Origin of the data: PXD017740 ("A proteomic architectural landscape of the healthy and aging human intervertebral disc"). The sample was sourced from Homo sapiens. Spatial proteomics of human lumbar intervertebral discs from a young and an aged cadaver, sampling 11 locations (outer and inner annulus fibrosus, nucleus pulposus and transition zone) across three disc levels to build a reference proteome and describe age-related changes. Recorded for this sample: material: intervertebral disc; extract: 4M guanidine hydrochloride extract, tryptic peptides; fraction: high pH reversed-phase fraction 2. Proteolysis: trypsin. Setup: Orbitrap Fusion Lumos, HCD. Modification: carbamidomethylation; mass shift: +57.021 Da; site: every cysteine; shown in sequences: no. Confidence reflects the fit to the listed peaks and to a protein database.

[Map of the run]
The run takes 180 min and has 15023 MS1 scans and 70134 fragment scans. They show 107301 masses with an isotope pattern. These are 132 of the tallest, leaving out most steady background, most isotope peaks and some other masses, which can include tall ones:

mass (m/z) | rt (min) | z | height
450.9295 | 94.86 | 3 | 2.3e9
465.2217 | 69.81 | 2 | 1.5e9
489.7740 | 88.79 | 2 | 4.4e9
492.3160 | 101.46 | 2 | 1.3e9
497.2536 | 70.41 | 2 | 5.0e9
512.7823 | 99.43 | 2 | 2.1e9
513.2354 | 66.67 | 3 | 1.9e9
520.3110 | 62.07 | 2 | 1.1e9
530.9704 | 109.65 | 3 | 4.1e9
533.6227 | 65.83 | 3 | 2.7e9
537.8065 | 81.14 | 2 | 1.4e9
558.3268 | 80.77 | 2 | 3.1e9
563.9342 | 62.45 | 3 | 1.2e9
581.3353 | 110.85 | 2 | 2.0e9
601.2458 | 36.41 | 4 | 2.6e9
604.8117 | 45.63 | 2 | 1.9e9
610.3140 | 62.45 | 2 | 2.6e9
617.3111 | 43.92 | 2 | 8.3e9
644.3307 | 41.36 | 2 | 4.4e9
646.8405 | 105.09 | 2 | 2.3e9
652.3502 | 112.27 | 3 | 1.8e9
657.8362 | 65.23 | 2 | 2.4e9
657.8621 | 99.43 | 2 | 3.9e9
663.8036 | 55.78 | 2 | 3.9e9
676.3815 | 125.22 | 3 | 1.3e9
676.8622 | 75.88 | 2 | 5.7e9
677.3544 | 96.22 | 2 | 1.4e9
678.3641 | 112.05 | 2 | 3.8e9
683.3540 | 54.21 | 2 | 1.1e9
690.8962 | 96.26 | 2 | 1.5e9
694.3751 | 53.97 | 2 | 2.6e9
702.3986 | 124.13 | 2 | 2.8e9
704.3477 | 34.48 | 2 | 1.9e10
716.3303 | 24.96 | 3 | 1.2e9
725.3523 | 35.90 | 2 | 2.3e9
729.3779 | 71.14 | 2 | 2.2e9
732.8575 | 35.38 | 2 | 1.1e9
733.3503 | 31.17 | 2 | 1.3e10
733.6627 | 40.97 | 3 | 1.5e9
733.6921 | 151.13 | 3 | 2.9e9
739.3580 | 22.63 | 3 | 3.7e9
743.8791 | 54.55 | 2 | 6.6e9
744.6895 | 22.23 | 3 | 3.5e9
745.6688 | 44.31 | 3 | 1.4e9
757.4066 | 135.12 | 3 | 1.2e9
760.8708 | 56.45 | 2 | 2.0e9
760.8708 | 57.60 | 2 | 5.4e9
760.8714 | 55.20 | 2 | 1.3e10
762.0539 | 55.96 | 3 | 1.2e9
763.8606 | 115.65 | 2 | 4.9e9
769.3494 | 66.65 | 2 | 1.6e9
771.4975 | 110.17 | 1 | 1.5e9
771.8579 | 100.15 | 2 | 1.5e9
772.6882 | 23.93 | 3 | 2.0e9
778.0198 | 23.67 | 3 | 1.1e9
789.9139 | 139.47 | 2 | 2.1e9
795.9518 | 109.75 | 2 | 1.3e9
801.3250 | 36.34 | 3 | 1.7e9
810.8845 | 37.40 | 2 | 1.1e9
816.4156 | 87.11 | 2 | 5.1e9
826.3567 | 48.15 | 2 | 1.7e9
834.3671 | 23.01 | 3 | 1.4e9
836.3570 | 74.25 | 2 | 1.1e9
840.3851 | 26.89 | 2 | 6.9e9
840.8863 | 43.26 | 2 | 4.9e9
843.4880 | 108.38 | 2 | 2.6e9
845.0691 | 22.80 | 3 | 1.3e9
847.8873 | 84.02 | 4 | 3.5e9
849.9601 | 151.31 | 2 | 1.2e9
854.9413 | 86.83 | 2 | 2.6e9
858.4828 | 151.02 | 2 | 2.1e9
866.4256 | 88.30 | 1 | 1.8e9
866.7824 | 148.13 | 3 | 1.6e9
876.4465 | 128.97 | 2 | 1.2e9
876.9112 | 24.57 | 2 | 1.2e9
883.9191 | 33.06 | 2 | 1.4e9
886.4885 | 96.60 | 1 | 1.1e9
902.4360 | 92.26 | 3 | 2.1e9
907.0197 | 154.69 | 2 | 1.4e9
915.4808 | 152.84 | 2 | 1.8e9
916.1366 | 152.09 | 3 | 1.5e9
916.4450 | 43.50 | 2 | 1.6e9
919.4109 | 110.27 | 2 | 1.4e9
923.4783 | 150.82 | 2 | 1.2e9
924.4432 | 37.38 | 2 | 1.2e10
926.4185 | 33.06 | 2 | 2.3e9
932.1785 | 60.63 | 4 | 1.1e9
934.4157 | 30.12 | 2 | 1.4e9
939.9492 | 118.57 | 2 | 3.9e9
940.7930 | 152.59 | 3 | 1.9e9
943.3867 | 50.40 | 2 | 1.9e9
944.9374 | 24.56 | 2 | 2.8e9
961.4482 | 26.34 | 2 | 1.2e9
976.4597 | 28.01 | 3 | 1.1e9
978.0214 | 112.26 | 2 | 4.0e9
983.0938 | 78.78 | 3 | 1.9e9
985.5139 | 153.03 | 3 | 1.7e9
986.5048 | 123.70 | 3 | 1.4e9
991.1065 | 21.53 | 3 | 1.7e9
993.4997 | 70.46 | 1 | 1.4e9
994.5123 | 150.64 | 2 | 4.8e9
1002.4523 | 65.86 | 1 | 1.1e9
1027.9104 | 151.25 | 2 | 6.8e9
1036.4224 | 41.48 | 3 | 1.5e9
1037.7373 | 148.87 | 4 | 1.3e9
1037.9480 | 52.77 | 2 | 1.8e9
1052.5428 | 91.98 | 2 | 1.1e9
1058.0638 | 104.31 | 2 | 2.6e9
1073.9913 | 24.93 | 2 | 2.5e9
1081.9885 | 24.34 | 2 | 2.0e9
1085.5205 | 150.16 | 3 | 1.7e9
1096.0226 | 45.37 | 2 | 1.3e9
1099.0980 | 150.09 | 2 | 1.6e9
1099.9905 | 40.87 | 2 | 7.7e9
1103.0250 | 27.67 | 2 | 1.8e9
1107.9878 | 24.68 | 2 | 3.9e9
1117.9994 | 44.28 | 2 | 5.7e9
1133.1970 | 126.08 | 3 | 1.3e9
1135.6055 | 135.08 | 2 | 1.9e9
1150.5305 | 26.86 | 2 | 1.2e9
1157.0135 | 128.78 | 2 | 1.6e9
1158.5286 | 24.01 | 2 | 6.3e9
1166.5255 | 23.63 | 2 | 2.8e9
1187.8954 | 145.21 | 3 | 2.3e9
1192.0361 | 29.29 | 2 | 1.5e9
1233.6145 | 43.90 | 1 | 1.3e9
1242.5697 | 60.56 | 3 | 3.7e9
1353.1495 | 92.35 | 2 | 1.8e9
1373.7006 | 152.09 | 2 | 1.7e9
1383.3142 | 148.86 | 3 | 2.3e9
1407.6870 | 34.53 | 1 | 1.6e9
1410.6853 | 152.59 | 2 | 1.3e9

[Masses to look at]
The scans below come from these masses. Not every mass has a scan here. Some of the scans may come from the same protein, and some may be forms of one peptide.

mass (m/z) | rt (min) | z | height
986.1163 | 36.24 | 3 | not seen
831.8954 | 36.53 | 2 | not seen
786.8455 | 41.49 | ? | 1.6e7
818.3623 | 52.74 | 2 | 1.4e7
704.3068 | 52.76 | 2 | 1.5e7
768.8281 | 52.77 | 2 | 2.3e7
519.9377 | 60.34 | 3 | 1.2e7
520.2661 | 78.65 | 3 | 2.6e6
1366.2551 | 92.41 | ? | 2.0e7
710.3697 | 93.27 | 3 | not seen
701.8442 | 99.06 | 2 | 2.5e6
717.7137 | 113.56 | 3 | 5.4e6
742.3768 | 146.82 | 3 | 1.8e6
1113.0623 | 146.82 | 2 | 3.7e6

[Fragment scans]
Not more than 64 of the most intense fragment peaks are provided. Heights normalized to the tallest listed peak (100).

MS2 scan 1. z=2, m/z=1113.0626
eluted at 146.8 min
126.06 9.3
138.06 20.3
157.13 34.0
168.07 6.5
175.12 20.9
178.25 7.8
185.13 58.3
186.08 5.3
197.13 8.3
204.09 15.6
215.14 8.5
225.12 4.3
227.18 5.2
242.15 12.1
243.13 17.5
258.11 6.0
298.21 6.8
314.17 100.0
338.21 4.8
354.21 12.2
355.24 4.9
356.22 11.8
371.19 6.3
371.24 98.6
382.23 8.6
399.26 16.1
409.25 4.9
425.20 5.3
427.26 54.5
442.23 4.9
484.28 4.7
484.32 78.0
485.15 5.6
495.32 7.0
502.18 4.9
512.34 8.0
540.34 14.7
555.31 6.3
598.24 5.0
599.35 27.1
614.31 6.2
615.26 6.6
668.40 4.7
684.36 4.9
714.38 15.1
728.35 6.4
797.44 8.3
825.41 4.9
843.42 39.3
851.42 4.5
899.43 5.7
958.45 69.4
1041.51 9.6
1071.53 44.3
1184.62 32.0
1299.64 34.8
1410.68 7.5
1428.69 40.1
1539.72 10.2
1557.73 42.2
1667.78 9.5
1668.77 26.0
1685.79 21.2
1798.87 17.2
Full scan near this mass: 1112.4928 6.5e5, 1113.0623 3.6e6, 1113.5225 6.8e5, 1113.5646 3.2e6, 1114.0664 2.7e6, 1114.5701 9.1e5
Matched peaks:
mz,ion
175.12,y1 +R
371.24,y3 +PV
484.32,y4 +I
599.35,y5 +D
714.38,y6 +D
843.42,y7 +E
958.45,y8 +D
1071.53,y9 +I
1184.62,y10 +L
1299.64,y11 +D
1428.69,y12 +E
1557.73,y13 +E
1685.79,y14 +Q
1798.87,y15 +L
185.13,b2 +AL
314.17,b3 +E
427.26,b4 +I
540.34,b5 +L
668.40,b6 +Q
797.44,b7 +E
1041.51,b9 +ED
354.21,y3-NH3
825.41,y7-H2O
1410.68,y12-H2O
1539.72,y13-H2O
1667.78,y14-H2O
1668.77,y14-NH3
409.25,b4-H2O
157.13,a2
399.26,a4
512.34,a5
197.13,internal-PV
215.14,internal-LE-CO
225.12,internal-LE-H2O
227.18,internal-IL
242.15,internal-LQ
243.13,internal-LE
258.11,internal-QE
338.21,internal-LEI-H2O
355.24,internal-ILQ
356.22,internal-LEI
371.19,internal-LQE
484.28,internal-EILQ
502.18,internal-QEED
Peptide candidates:
  ALEILQEEDLIDEDDIPVR: high
From: Complement C4-A (C4A, P0C0L4) (or a close relative)

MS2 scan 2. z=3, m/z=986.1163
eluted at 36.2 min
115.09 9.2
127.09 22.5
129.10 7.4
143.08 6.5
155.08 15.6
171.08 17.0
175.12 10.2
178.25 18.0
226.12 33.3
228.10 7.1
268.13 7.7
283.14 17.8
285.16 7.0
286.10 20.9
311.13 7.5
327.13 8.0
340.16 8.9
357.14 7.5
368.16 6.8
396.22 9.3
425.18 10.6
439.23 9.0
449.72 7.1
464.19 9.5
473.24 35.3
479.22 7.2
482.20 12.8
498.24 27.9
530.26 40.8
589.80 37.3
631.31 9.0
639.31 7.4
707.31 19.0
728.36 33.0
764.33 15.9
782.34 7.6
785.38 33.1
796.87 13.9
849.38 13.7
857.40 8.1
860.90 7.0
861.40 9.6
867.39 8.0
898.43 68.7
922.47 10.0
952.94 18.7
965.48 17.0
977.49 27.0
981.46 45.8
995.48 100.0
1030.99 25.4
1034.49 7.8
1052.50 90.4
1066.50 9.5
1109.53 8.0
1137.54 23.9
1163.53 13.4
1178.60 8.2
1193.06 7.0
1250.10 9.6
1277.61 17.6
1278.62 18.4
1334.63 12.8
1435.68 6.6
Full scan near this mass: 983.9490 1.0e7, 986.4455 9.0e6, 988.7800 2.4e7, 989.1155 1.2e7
Matched peaks:
mz,ion
473.24,y5
530.26,y6 +G
631.31,y7 +T
728.36,y8 +P
785.38,y9 +G
898.43,y10 +P(+15.99)
449.72,y10++
995.48,y11 +P
498.24,y11++
1052.50,y12 +G
1277.61,y14 +PQ
639.31,y14++
1334.63,y15 +G
1435.68,y16 +T
228.10,b3 +GGP(+15.99)
1163.53,b26++
129.10,y1-H2O
1034.49,y12-H2O
127.09,internal-GP-CO
143.08,internal-GP(+15.99)-CO
155.08,internal-GP
171.08,internal-GP(+15.99)
226.12,internal-PQ
268.13,internal-GPP(+15.99)
283.14,internal-GPQ
327.13,internal-PGGD
340.16,internal-GPQG
1278.62,y14 13C
Peptide candidates:
  GGP(+15.99)GGP(+15.99)GP(+15.99)QGP(+15.99)P(+15.99)GKNGETGPQGPP(+15.99)GPTGPGGDK: very low
From: Collagen alpha-1(III) chain (COL3A1, P02461), if the peptide is right

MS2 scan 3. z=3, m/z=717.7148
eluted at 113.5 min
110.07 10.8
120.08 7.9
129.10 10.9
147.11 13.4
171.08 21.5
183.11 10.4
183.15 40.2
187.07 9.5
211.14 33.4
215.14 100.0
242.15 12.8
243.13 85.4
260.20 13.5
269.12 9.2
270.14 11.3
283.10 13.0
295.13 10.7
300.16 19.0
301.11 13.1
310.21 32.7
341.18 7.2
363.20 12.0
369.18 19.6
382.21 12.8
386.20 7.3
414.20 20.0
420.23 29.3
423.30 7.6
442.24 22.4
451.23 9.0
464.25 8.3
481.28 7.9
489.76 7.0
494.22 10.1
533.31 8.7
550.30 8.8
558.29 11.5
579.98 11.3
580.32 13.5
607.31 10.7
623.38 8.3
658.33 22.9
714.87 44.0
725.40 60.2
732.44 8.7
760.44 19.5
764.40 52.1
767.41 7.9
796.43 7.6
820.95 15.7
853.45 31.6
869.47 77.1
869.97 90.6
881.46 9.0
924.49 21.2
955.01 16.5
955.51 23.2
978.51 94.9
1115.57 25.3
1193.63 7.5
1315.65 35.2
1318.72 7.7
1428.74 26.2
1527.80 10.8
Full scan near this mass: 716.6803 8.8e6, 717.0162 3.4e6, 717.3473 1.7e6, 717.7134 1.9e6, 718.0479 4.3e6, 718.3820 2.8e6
Matched peaks:
mz,ion
1428.74,y12
714.87,y12++
1527.80,y13 +V
764.40,y13++
820.95,y14++ +L
494.22,b5-NH3
607.31,b6-NH3
1315.65,b12-H2O
658.33,b12-H2O++
110.07,immonium H
Peptide candidates:
  GPEVQLVAHSPW(+31.99)LKDSLSR: very low
From: Complement C4-A (C4A, P0C0L4) (or a close relative), if the peptide is right

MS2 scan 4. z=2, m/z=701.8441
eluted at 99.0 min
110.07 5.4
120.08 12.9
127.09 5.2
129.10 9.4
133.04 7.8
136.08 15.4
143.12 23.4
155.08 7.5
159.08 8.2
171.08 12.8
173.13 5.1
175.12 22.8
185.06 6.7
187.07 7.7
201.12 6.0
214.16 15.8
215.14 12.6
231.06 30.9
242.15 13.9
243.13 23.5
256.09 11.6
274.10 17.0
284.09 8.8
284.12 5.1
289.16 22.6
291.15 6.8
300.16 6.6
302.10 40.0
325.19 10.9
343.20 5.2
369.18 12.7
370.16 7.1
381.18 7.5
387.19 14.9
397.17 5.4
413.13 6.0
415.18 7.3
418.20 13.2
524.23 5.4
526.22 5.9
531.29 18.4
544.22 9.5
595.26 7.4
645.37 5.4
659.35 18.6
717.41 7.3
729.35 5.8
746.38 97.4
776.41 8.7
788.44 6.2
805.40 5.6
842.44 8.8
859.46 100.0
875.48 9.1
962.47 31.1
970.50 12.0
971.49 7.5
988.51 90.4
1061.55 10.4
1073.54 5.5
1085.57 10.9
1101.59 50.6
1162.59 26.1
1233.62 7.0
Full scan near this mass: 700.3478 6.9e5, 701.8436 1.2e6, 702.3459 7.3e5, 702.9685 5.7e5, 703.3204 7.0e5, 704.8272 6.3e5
Matched peaks:
mz,ion
175.12,y1 +R
289.16,y2 +N
418.20,y3 +E
531.29,y4 +L
659.35,y5 +Q
746.38,y6 +S
859.46,y7 +L
988.51,y8 +E
1101.59,y9 +L
231.06,b2 +DN(+0.98)
302.10,b3 +A
415.18,b4 +L
544.22,b5 +E
729.35,y6-NH3
842.44,y7-NH3
970.50,y8-H2O
971.49,y8-NH3
284.09,b3-H2O
397.17,b4-H2O
526.22,b5-H2O
274.10,a3
387.19,a4
159.08,internal-N(+0.98)A-CO
173.13,internal-LS-CO
187.07,internal-N(+0.98)A
201.12,internal-LS
214.16,internal-QL-CO
215.14,internal-LE-CO
242.15,internal-QL
243.13,internal-LE
300.16,internal-N(+0.98)AL
Peptide candidates:
  DN(+0.98)ALELSQLENR: high
From: Angiopoietin-related protein 2 (ANGPTL2, Q9UKU9)

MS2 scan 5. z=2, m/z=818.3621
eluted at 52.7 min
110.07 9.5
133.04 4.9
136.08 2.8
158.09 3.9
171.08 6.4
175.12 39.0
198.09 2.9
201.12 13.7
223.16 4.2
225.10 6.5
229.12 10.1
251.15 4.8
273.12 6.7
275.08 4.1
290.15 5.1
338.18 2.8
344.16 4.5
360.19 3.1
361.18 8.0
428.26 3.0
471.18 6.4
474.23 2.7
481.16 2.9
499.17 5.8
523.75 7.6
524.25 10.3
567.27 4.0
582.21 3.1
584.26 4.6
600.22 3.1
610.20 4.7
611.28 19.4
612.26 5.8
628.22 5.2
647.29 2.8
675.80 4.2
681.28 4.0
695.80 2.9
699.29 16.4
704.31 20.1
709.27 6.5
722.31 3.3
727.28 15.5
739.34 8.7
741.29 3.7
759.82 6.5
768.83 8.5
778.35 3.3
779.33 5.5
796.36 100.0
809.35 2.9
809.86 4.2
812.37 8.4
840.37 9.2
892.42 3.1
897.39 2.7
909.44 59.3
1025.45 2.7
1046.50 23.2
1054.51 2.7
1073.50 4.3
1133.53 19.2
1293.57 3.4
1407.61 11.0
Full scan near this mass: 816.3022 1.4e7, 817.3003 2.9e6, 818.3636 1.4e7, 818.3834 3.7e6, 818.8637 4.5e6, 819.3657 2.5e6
Matched peaks:
mz,ion
175.12,y1 +R
290.15,y2 +D
361.18,y3 +A
524.25,y4 +Y
611.28,y5 +S
739.34,y6 +Q
796.36,y7 +G
909.44,y8 +L
1046.50,y9 +H
523.75,y9++
1133.53,y10 +S
567.27,y10++
1293.57,y11 +C
647.29,y11++
675.80,y12++ +G
1407.61,y13 +G
704.31,y13++
768.83,y14++ +E
229.12,b2 +VE
727.28,b7
840.37,b8 +L
897.39,b9 +G
1025.45,b10 +Q
158.09,y1-NH3
273.12,y2-NH3
344.16,y3-NH3
722.31,y6-NH3
778.35,y7-H2O
779.33,y7-NH3
892.42,y8-NH3
695.80,y13-NH3++
759.82,y14-H2O++
709.27,b7-H2O
201.12,a2
699.29,a7
812.37,a8
809.35,parent-H2O++
809.86,parent-NH3++
223.16,internal-HL-CO
225.10,internal-SH
251.15,internal-HL
275.08,internal-GGC
338.18,internal-SHL
110.07,immonium H
133.04,immonium C(cam)
136.08,immonium Y
Peptide candidates:
  VEGGCSHLGQSYADR: high
From: Collagen alpha-1(III) chain (COL3A1, P02461)

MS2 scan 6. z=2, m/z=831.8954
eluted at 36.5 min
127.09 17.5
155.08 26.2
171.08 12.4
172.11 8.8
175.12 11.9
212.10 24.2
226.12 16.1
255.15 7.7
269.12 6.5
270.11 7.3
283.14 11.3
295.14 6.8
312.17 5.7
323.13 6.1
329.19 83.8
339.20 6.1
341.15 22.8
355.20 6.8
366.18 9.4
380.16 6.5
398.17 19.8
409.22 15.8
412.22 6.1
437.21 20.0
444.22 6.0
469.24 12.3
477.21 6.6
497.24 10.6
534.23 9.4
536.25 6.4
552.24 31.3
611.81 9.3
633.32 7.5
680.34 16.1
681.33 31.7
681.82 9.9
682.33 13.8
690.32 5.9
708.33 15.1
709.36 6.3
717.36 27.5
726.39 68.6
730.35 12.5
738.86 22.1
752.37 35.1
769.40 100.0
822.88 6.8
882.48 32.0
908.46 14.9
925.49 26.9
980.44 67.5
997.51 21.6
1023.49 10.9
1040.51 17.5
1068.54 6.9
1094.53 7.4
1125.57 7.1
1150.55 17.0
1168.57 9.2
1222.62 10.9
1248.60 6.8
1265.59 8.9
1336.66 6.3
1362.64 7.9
Matched peaks:
mz,ion
175.12,y1 +R
329.19,y3 +GP
444.22,y4 +D
769.40,y7 +PGK(+43.01)
925.49,y9 +GV
1040.51,y10 +D
1168.57,y12 +GA
633.32,y13++ +P
738.86,y16++ +PGG
341.15,b4
398.17,b5 +G
552.24,b7 +PG
255.15,y2-NH3
312.17,y3-NH3
752.37,y7-NH3
908.46,y9-NH3
1023.49,y10-NH3
1094.53,y11-NH3
1248.60,y13-NH3
1362.64,y15-NH3
681.33,y15-H2O++
681.82,y15-NH3++
730.35,y16-NH3++
323.13,b4-H2O
380.16,b5-H2O
477.21,b6-H2O
534.23,b7-H2O
822.88,parent-H2O++
127.09,internal-PG-CO
155.08,internal-PG
212.10,internal-PGG
226.12,internal-PGA
269.12,internal-GGPG
270.11,internal-DGP
283.14,internal-GPGA
366.18,internal-PGGPG
437.21,internal-PGGPGA
497.24,internal-PGADGV
Peptide candidates:
  GEPGGPGADGVPGK(+43.01)DGPR: fairly high
From: Collagen alpha-1(III) chain (COL3A1, P02461)

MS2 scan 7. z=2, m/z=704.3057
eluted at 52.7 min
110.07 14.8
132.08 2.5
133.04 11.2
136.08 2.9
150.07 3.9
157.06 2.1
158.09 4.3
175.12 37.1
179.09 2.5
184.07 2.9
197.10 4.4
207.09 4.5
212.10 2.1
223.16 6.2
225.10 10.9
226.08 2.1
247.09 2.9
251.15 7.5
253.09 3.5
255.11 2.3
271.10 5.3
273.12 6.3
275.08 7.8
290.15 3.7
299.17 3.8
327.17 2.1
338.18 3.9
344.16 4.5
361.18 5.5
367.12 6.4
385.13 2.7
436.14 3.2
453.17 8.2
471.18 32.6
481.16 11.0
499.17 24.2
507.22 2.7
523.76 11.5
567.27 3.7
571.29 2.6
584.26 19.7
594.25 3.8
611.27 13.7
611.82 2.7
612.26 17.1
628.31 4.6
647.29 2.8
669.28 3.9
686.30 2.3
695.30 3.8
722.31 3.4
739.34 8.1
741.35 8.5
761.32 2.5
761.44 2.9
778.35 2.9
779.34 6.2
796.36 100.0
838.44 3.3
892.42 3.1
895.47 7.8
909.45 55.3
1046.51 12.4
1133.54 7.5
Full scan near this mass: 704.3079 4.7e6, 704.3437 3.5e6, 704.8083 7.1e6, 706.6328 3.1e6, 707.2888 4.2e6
Compared with scan 5, this peptide measures about 228.11 Da lighter. The two peak together, so the shorter may have broken off the longer in the ion source. Shared peaks include that scan's y6, y7, y8, y9, y9++, y10, y10++ and y11++. Shifted by that mass: that scan's b7 to 499.17 (b5 here), b8 to 612.26 (b6 here), b9 to 669.28 (b7 here).
Matched peaks:
mz,ion
175.12,y1 +R
290.15,y2 +D
361.18,y3 +A
611.27,y5 +SY
739.34,y6 +Q
796.36,y7 +G
909.45,y8 +L
1046.51,y9 +H
523.76,y9++
1133.54,y10 +S
567.27,y10++
647.29,y11++ +C
275.08,b3 +GGC
499.17,b5 +SH
612.26,b6 +L
669.28,b7 +G
158.09,y1-NH3
273.12,y2-NH3
344.16,y3-NH3
507.22,y4-NH3
722.31,y6-NH3
778.35,y7-H2O
892.42,y8-NH3
481.16,b5-H2O
594.25,b6-H2O
779.34,b8-H2O
247.09,a3
471.18,a5
584.26,a6
695.30,parent-H2O++
197.10,internal-SH-CO
207.09,internal-SH-H2O
223.16,internal-HL-CO
225.10,internal-SH
251.15,internal-HL
299.17,internal-LGQ
338.18,internal-SHL
367.12,internal-CSH-H2O
385.13,internal-CSH
110.07,immonium H
133.04,immonium C(cam)
136.08,immonium Y
Peptide candidates:
  GGCSHLGQSYADR: high
From: Collagen alpha-1(III) chain (COL3A1, P02461)

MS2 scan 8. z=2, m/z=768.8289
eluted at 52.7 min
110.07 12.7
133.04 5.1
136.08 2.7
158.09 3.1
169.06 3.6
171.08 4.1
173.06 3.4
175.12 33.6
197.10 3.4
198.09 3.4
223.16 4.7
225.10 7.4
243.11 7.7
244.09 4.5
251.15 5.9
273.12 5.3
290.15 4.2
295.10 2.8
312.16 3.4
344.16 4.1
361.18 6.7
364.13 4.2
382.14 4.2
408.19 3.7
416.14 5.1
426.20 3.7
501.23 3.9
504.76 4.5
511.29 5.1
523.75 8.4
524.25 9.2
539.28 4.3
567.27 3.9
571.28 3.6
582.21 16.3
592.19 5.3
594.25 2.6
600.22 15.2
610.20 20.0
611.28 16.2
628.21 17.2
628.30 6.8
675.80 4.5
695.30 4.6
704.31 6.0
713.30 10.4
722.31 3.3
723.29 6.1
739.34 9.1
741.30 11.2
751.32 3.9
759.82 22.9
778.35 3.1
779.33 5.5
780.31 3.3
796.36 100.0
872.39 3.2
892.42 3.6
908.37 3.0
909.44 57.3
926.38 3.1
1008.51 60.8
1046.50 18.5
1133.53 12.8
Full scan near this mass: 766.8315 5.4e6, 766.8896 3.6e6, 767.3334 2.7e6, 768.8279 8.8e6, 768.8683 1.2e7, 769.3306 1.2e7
Relative to scan 5, the neutral mass is about 99.07 Da lighter. Shared peaks include that scan's y7, y8, y9, y9++, y10, y10++, y12++ and y13++. Shifted by that mass: that scan's b7 to 628.21 (b6 here), b8 to 741.30 (b7 here), b10 to 926.38 (b9 here).
Matched peaks:
mz,ion
175.12,y1 +R
290.15,y2 +D
361.18,y3 +A
524.25,y4 +Y
611.28,y5 +S
739.34,y6 +Q
796.36,y7 +G
909.44,y8 +L
1046.50,y9 +H
523.75,y9++
1133.53,y10 +S
567.27,y10++
675.80,y12++ +GC
704.31,y13++ +G
244.09,b3 +EGG
628.21,b6 +CSH
741.30,b7 +L
926.38,b9 +GQ
158.09,y1-NH3
273.12,y2-NH3
344.16,y3-NH3
594.25,y5-NH3
722.31,y6-NH3
778.35,y7-H2O
779.33,y7-NH3
892.42,y8-NH3
695.30,y13-H2O++
169.06,b2-H2O
610.20,b6-H2O
723.29,b7-H2O
780.31,b8-H2O
908.37,b9-H2O
600.22,a6
713.30,a7
759.82,parent-H2O++
197.10,internal-SH-CO
223.16,internal-HL-CO
225.10,internal-SH
251.15,internal-HL
110.07,immonium H
133.04,immonium C(cam)
136.08,immonium Y
Peptide candidates:
  EGGCSHLGQSYADR: high
From: Collagen alpha-1(III) chain (COL3A1, P02461)

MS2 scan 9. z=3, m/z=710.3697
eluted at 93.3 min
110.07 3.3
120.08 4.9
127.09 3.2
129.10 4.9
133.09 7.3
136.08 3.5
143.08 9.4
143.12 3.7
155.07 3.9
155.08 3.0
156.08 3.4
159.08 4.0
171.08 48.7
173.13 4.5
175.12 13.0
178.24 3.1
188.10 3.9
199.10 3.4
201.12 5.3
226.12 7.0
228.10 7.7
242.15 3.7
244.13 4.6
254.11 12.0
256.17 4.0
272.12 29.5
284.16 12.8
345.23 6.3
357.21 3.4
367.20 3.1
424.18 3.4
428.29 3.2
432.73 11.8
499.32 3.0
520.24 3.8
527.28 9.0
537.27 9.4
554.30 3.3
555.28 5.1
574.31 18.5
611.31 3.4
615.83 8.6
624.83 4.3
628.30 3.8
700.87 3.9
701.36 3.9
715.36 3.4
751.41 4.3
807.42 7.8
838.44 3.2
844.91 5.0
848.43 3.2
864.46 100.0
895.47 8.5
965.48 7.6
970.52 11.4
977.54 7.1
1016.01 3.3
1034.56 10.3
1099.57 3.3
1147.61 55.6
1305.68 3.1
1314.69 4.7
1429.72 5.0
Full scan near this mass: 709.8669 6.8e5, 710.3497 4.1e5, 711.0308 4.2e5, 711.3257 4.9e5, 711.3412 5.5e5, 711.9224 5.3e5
Matched peaks:
mz,ion
175.12,y1 +R
970.52,y8
1099.57,y9 +E
1314.69,y11 +SK
201.12,b2 +VT
701.36,b7
173.13,a2
Peptide candidates:
  VTGAICVNSKEPEVLLEN(+0.98)R: low
From: Angiopoietin-related protein 2 (ANGPTL2, Q9UKU9), if the peptide is right

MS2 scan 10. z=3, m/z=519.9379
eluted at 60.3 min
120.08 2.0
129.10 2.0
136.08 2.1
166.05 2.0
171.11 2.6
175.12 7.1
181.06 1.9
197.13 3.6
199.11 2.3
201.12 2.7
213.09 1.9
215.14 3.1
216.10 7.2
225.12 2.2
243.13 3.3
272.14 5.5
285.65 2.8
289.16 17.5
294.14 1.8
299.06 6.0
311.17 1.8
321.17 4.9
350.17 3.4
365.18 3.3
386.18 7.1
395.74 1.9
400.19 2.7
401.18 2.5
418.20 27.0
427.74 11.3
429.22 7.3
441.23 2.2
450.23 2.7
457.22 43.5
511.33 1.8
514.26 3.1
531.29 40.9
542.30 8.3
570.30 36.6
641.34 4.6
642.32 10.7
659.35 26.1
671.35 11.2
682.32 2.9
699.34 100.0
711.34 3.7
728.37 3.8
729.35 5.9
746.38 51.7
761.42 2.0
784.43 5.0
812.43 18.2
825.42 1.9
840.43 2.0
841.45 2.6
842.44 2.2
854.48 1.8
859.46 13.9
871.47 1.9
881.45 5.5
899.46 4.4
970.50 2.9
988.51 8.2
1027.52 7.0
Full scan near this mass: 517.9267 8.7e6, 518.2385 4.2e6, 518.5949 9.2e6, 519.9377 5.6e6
Relative to scan 4, the neutral mass is about 155.12 Da heavier. The peaks in common include that scan's y1, y2, y3, y4, y5, y6, y7 and y8. Moved by the same mass: scan 4's b2 to 386.18 (b3 here), b3 to 457.22 (b4 here), b4 to 570.30 (b5 here), b5 to 699.34 (b6 here).
Matched peaks:
mz,ion
175.12,y1 +R
289.16,y2 +N
418.20,y3 +E
531.29,y4 +L
659.35,y5 +Q
746.38,y6 +S
859.46,y7 +L
988.51,y8 +E
272.14,b2 +RD
386.18,b3 +N
457.22,b4 +A
570.30,b5 +L
285.65,b5++
699.34,b6 +E
350.17,b6++
812.43,b7 +L
899.46,b8 +S
450.23,b8++
1027.52,b9 +Q
514.26,b9++
400.19,y3-H2O
401.18,y3-NH3
641.34,y5-H2O
642.32,y5-NH3
321.17,y5-H2O++
728.37,y6-H2O
729.35,y6-NH3
365.18,y6-NH3++
841.45,y7-H2O
842.44,y7-NH3
970.50,y8-H2O
682.32,b6-NH3
881.45,b8-H2O
441.23,b8-H2O++
429.22,a4
542.30,a5
671.35,a6
784.43,a7
871.47,a8
201.12,internal-LS
215.14,internal-LE-CO
216.10,internal-SQ
225.12,internal-LE-H2O
243.13,internal-LE
Peptide candidates:
  RDNALELSQLENR: high
From: Angiopoietin-related protein 2 (ANGPTL2, Q9UKU9)

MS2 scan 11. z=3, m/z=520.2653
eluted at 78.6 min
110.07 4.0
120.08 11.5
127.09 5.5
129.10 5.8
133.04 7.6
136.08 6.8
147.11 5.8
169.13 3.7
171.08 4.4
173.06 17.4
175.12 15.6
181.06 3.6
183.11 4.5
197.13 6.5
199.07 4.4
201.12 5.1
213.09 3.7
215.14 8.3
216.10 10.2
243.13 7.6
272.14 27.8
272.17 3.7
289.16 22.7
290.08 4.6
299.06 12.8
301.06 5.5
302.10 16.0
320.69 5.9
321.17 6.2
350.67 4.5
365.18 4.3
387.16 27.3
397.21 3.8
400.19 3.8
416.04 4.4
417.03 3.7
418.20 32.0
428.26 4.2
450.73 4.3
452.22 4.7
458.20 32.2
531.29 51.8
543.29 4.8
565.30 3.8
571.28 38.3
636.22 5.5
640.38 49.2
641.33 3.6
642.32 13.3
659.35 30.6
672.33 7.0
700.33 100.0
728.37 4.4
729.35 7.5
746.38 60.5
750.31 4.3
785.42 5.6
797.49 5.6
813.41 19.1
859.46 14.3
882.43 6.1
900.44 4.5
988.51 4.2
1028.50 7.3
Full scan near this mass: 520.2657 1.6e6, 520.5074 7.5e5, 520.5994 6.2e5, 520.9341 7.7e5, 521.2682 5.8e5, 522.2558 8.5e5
Compared with scan 10, this peptide measures about 0.98 Da heavier. Shared peaks include scan 10's y1, y2, y3, y4, y5, y6, y7 and y8. Moved by the same mass, divided by the ion's charge: that scan's b3 to 387.16, b4 to 458.20, b5 to 571.28, b6 to 700.33, b6++ to 350.67.
Matched peaks:
mz,ion
175.12,y1 +R
289.16,y2 +N
418.20,y3 +E
531.29,y4 +L
659.35,y5 +Q
746.38,y6 +S
859.46,y7 +L
988.51,y8 +E
272.14,b2 +RD
387.16,b3 +N(+0.98)
458.20,b4 +A
571.28,b5 +L
700.33,b6 +E
350.67,b6++
813.41,b7 +L
900.44,b8 +S
450.73,b8++
1028.50,b9 +Q
400.19,y3-H2O
641.33,y5-H2O
642.32,y5-NH3
321.17,y5-H2O++
728.37,y6-H2O
729.35,y6-NH3
365.18,y6-NH3++
882.43,b8-H2O
543.29,a5
672.33,a6
785.42,a7
183.11,internal-LS-H2O
201.12,internal-LS
215.14,internal-LE-CO
216.10,internal-SQ
243.13,internal-LE
302.10,internal-DN(+0.98)A
Peptide candidates:
  RDN(+0.98)ALELSQLENR: high
From: Angiopoietin-related protein 2 (ANGPTL2, Q9UKU9)

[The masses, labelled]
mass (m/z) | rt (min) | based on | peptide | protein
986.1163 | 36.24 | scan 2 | GGP(+15.99)GGP(+15.99)GP(+15.99)QGP(+15.99)P(+15.99)GKNGETGPQGPP(+15.99)GPTGPGGDK (only a guess) | COL3A1, if the peptide is right
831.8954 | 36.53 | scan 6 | GEPGGPGADGVPGK(+43.01)DGPR | COL3A1
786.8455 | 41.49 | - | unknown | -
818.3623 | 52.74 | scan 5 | VEGGCSHLGQSYADR | COL3A1
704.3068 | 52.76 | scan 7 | GGCSHLGQSYADR | COL3A1
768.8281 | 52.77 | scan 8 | EGGCSHLGQSYADR | COL3A1
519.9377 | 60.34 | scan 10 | RDNALELSQLENR | ANGPTL2
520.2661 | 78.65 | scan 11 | RDN(+0.98)ALELSQLENR | ANGPTL2
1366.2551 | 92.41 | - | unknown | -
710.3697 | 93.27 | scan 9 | VTGAICVNSKEPEVLLEN(+0.98)R (only a guess) | ANGPTL2, if the peptide is right
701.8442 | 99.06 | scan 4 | DN(+0.98)ALELSQLENR | ANGPTL2
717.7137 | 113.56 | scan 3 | GPEVQLVAHSPW(+31.99)LKDSLSR (only a guess) | C4A (or a close relative), if the peptide is right
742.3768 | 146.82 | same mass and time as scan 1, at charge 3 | ALEILQEEDLIDEDDIPVR | C4A (or a close relative)
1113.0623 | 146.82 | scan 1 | ALEILQEEDLIDEDDIPVR | C4A (or a close relative)

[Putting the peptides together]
- Scans 4, 10 and 11: 2 peptides of Angiopoietin-related protein 2 (ANGPTL2, Q9UKU9). These scans cover residues 149-161 of its 493 residues. Scan 9 may belong here too.
- Scans 5, 6, 7 and 8: 4 peptides of Collagen alpha-1(III) chain (COL3A1, P02461). These scans cover residues 28-42 and 744-761 of its 1466 residues. Scan 2 may belong here too.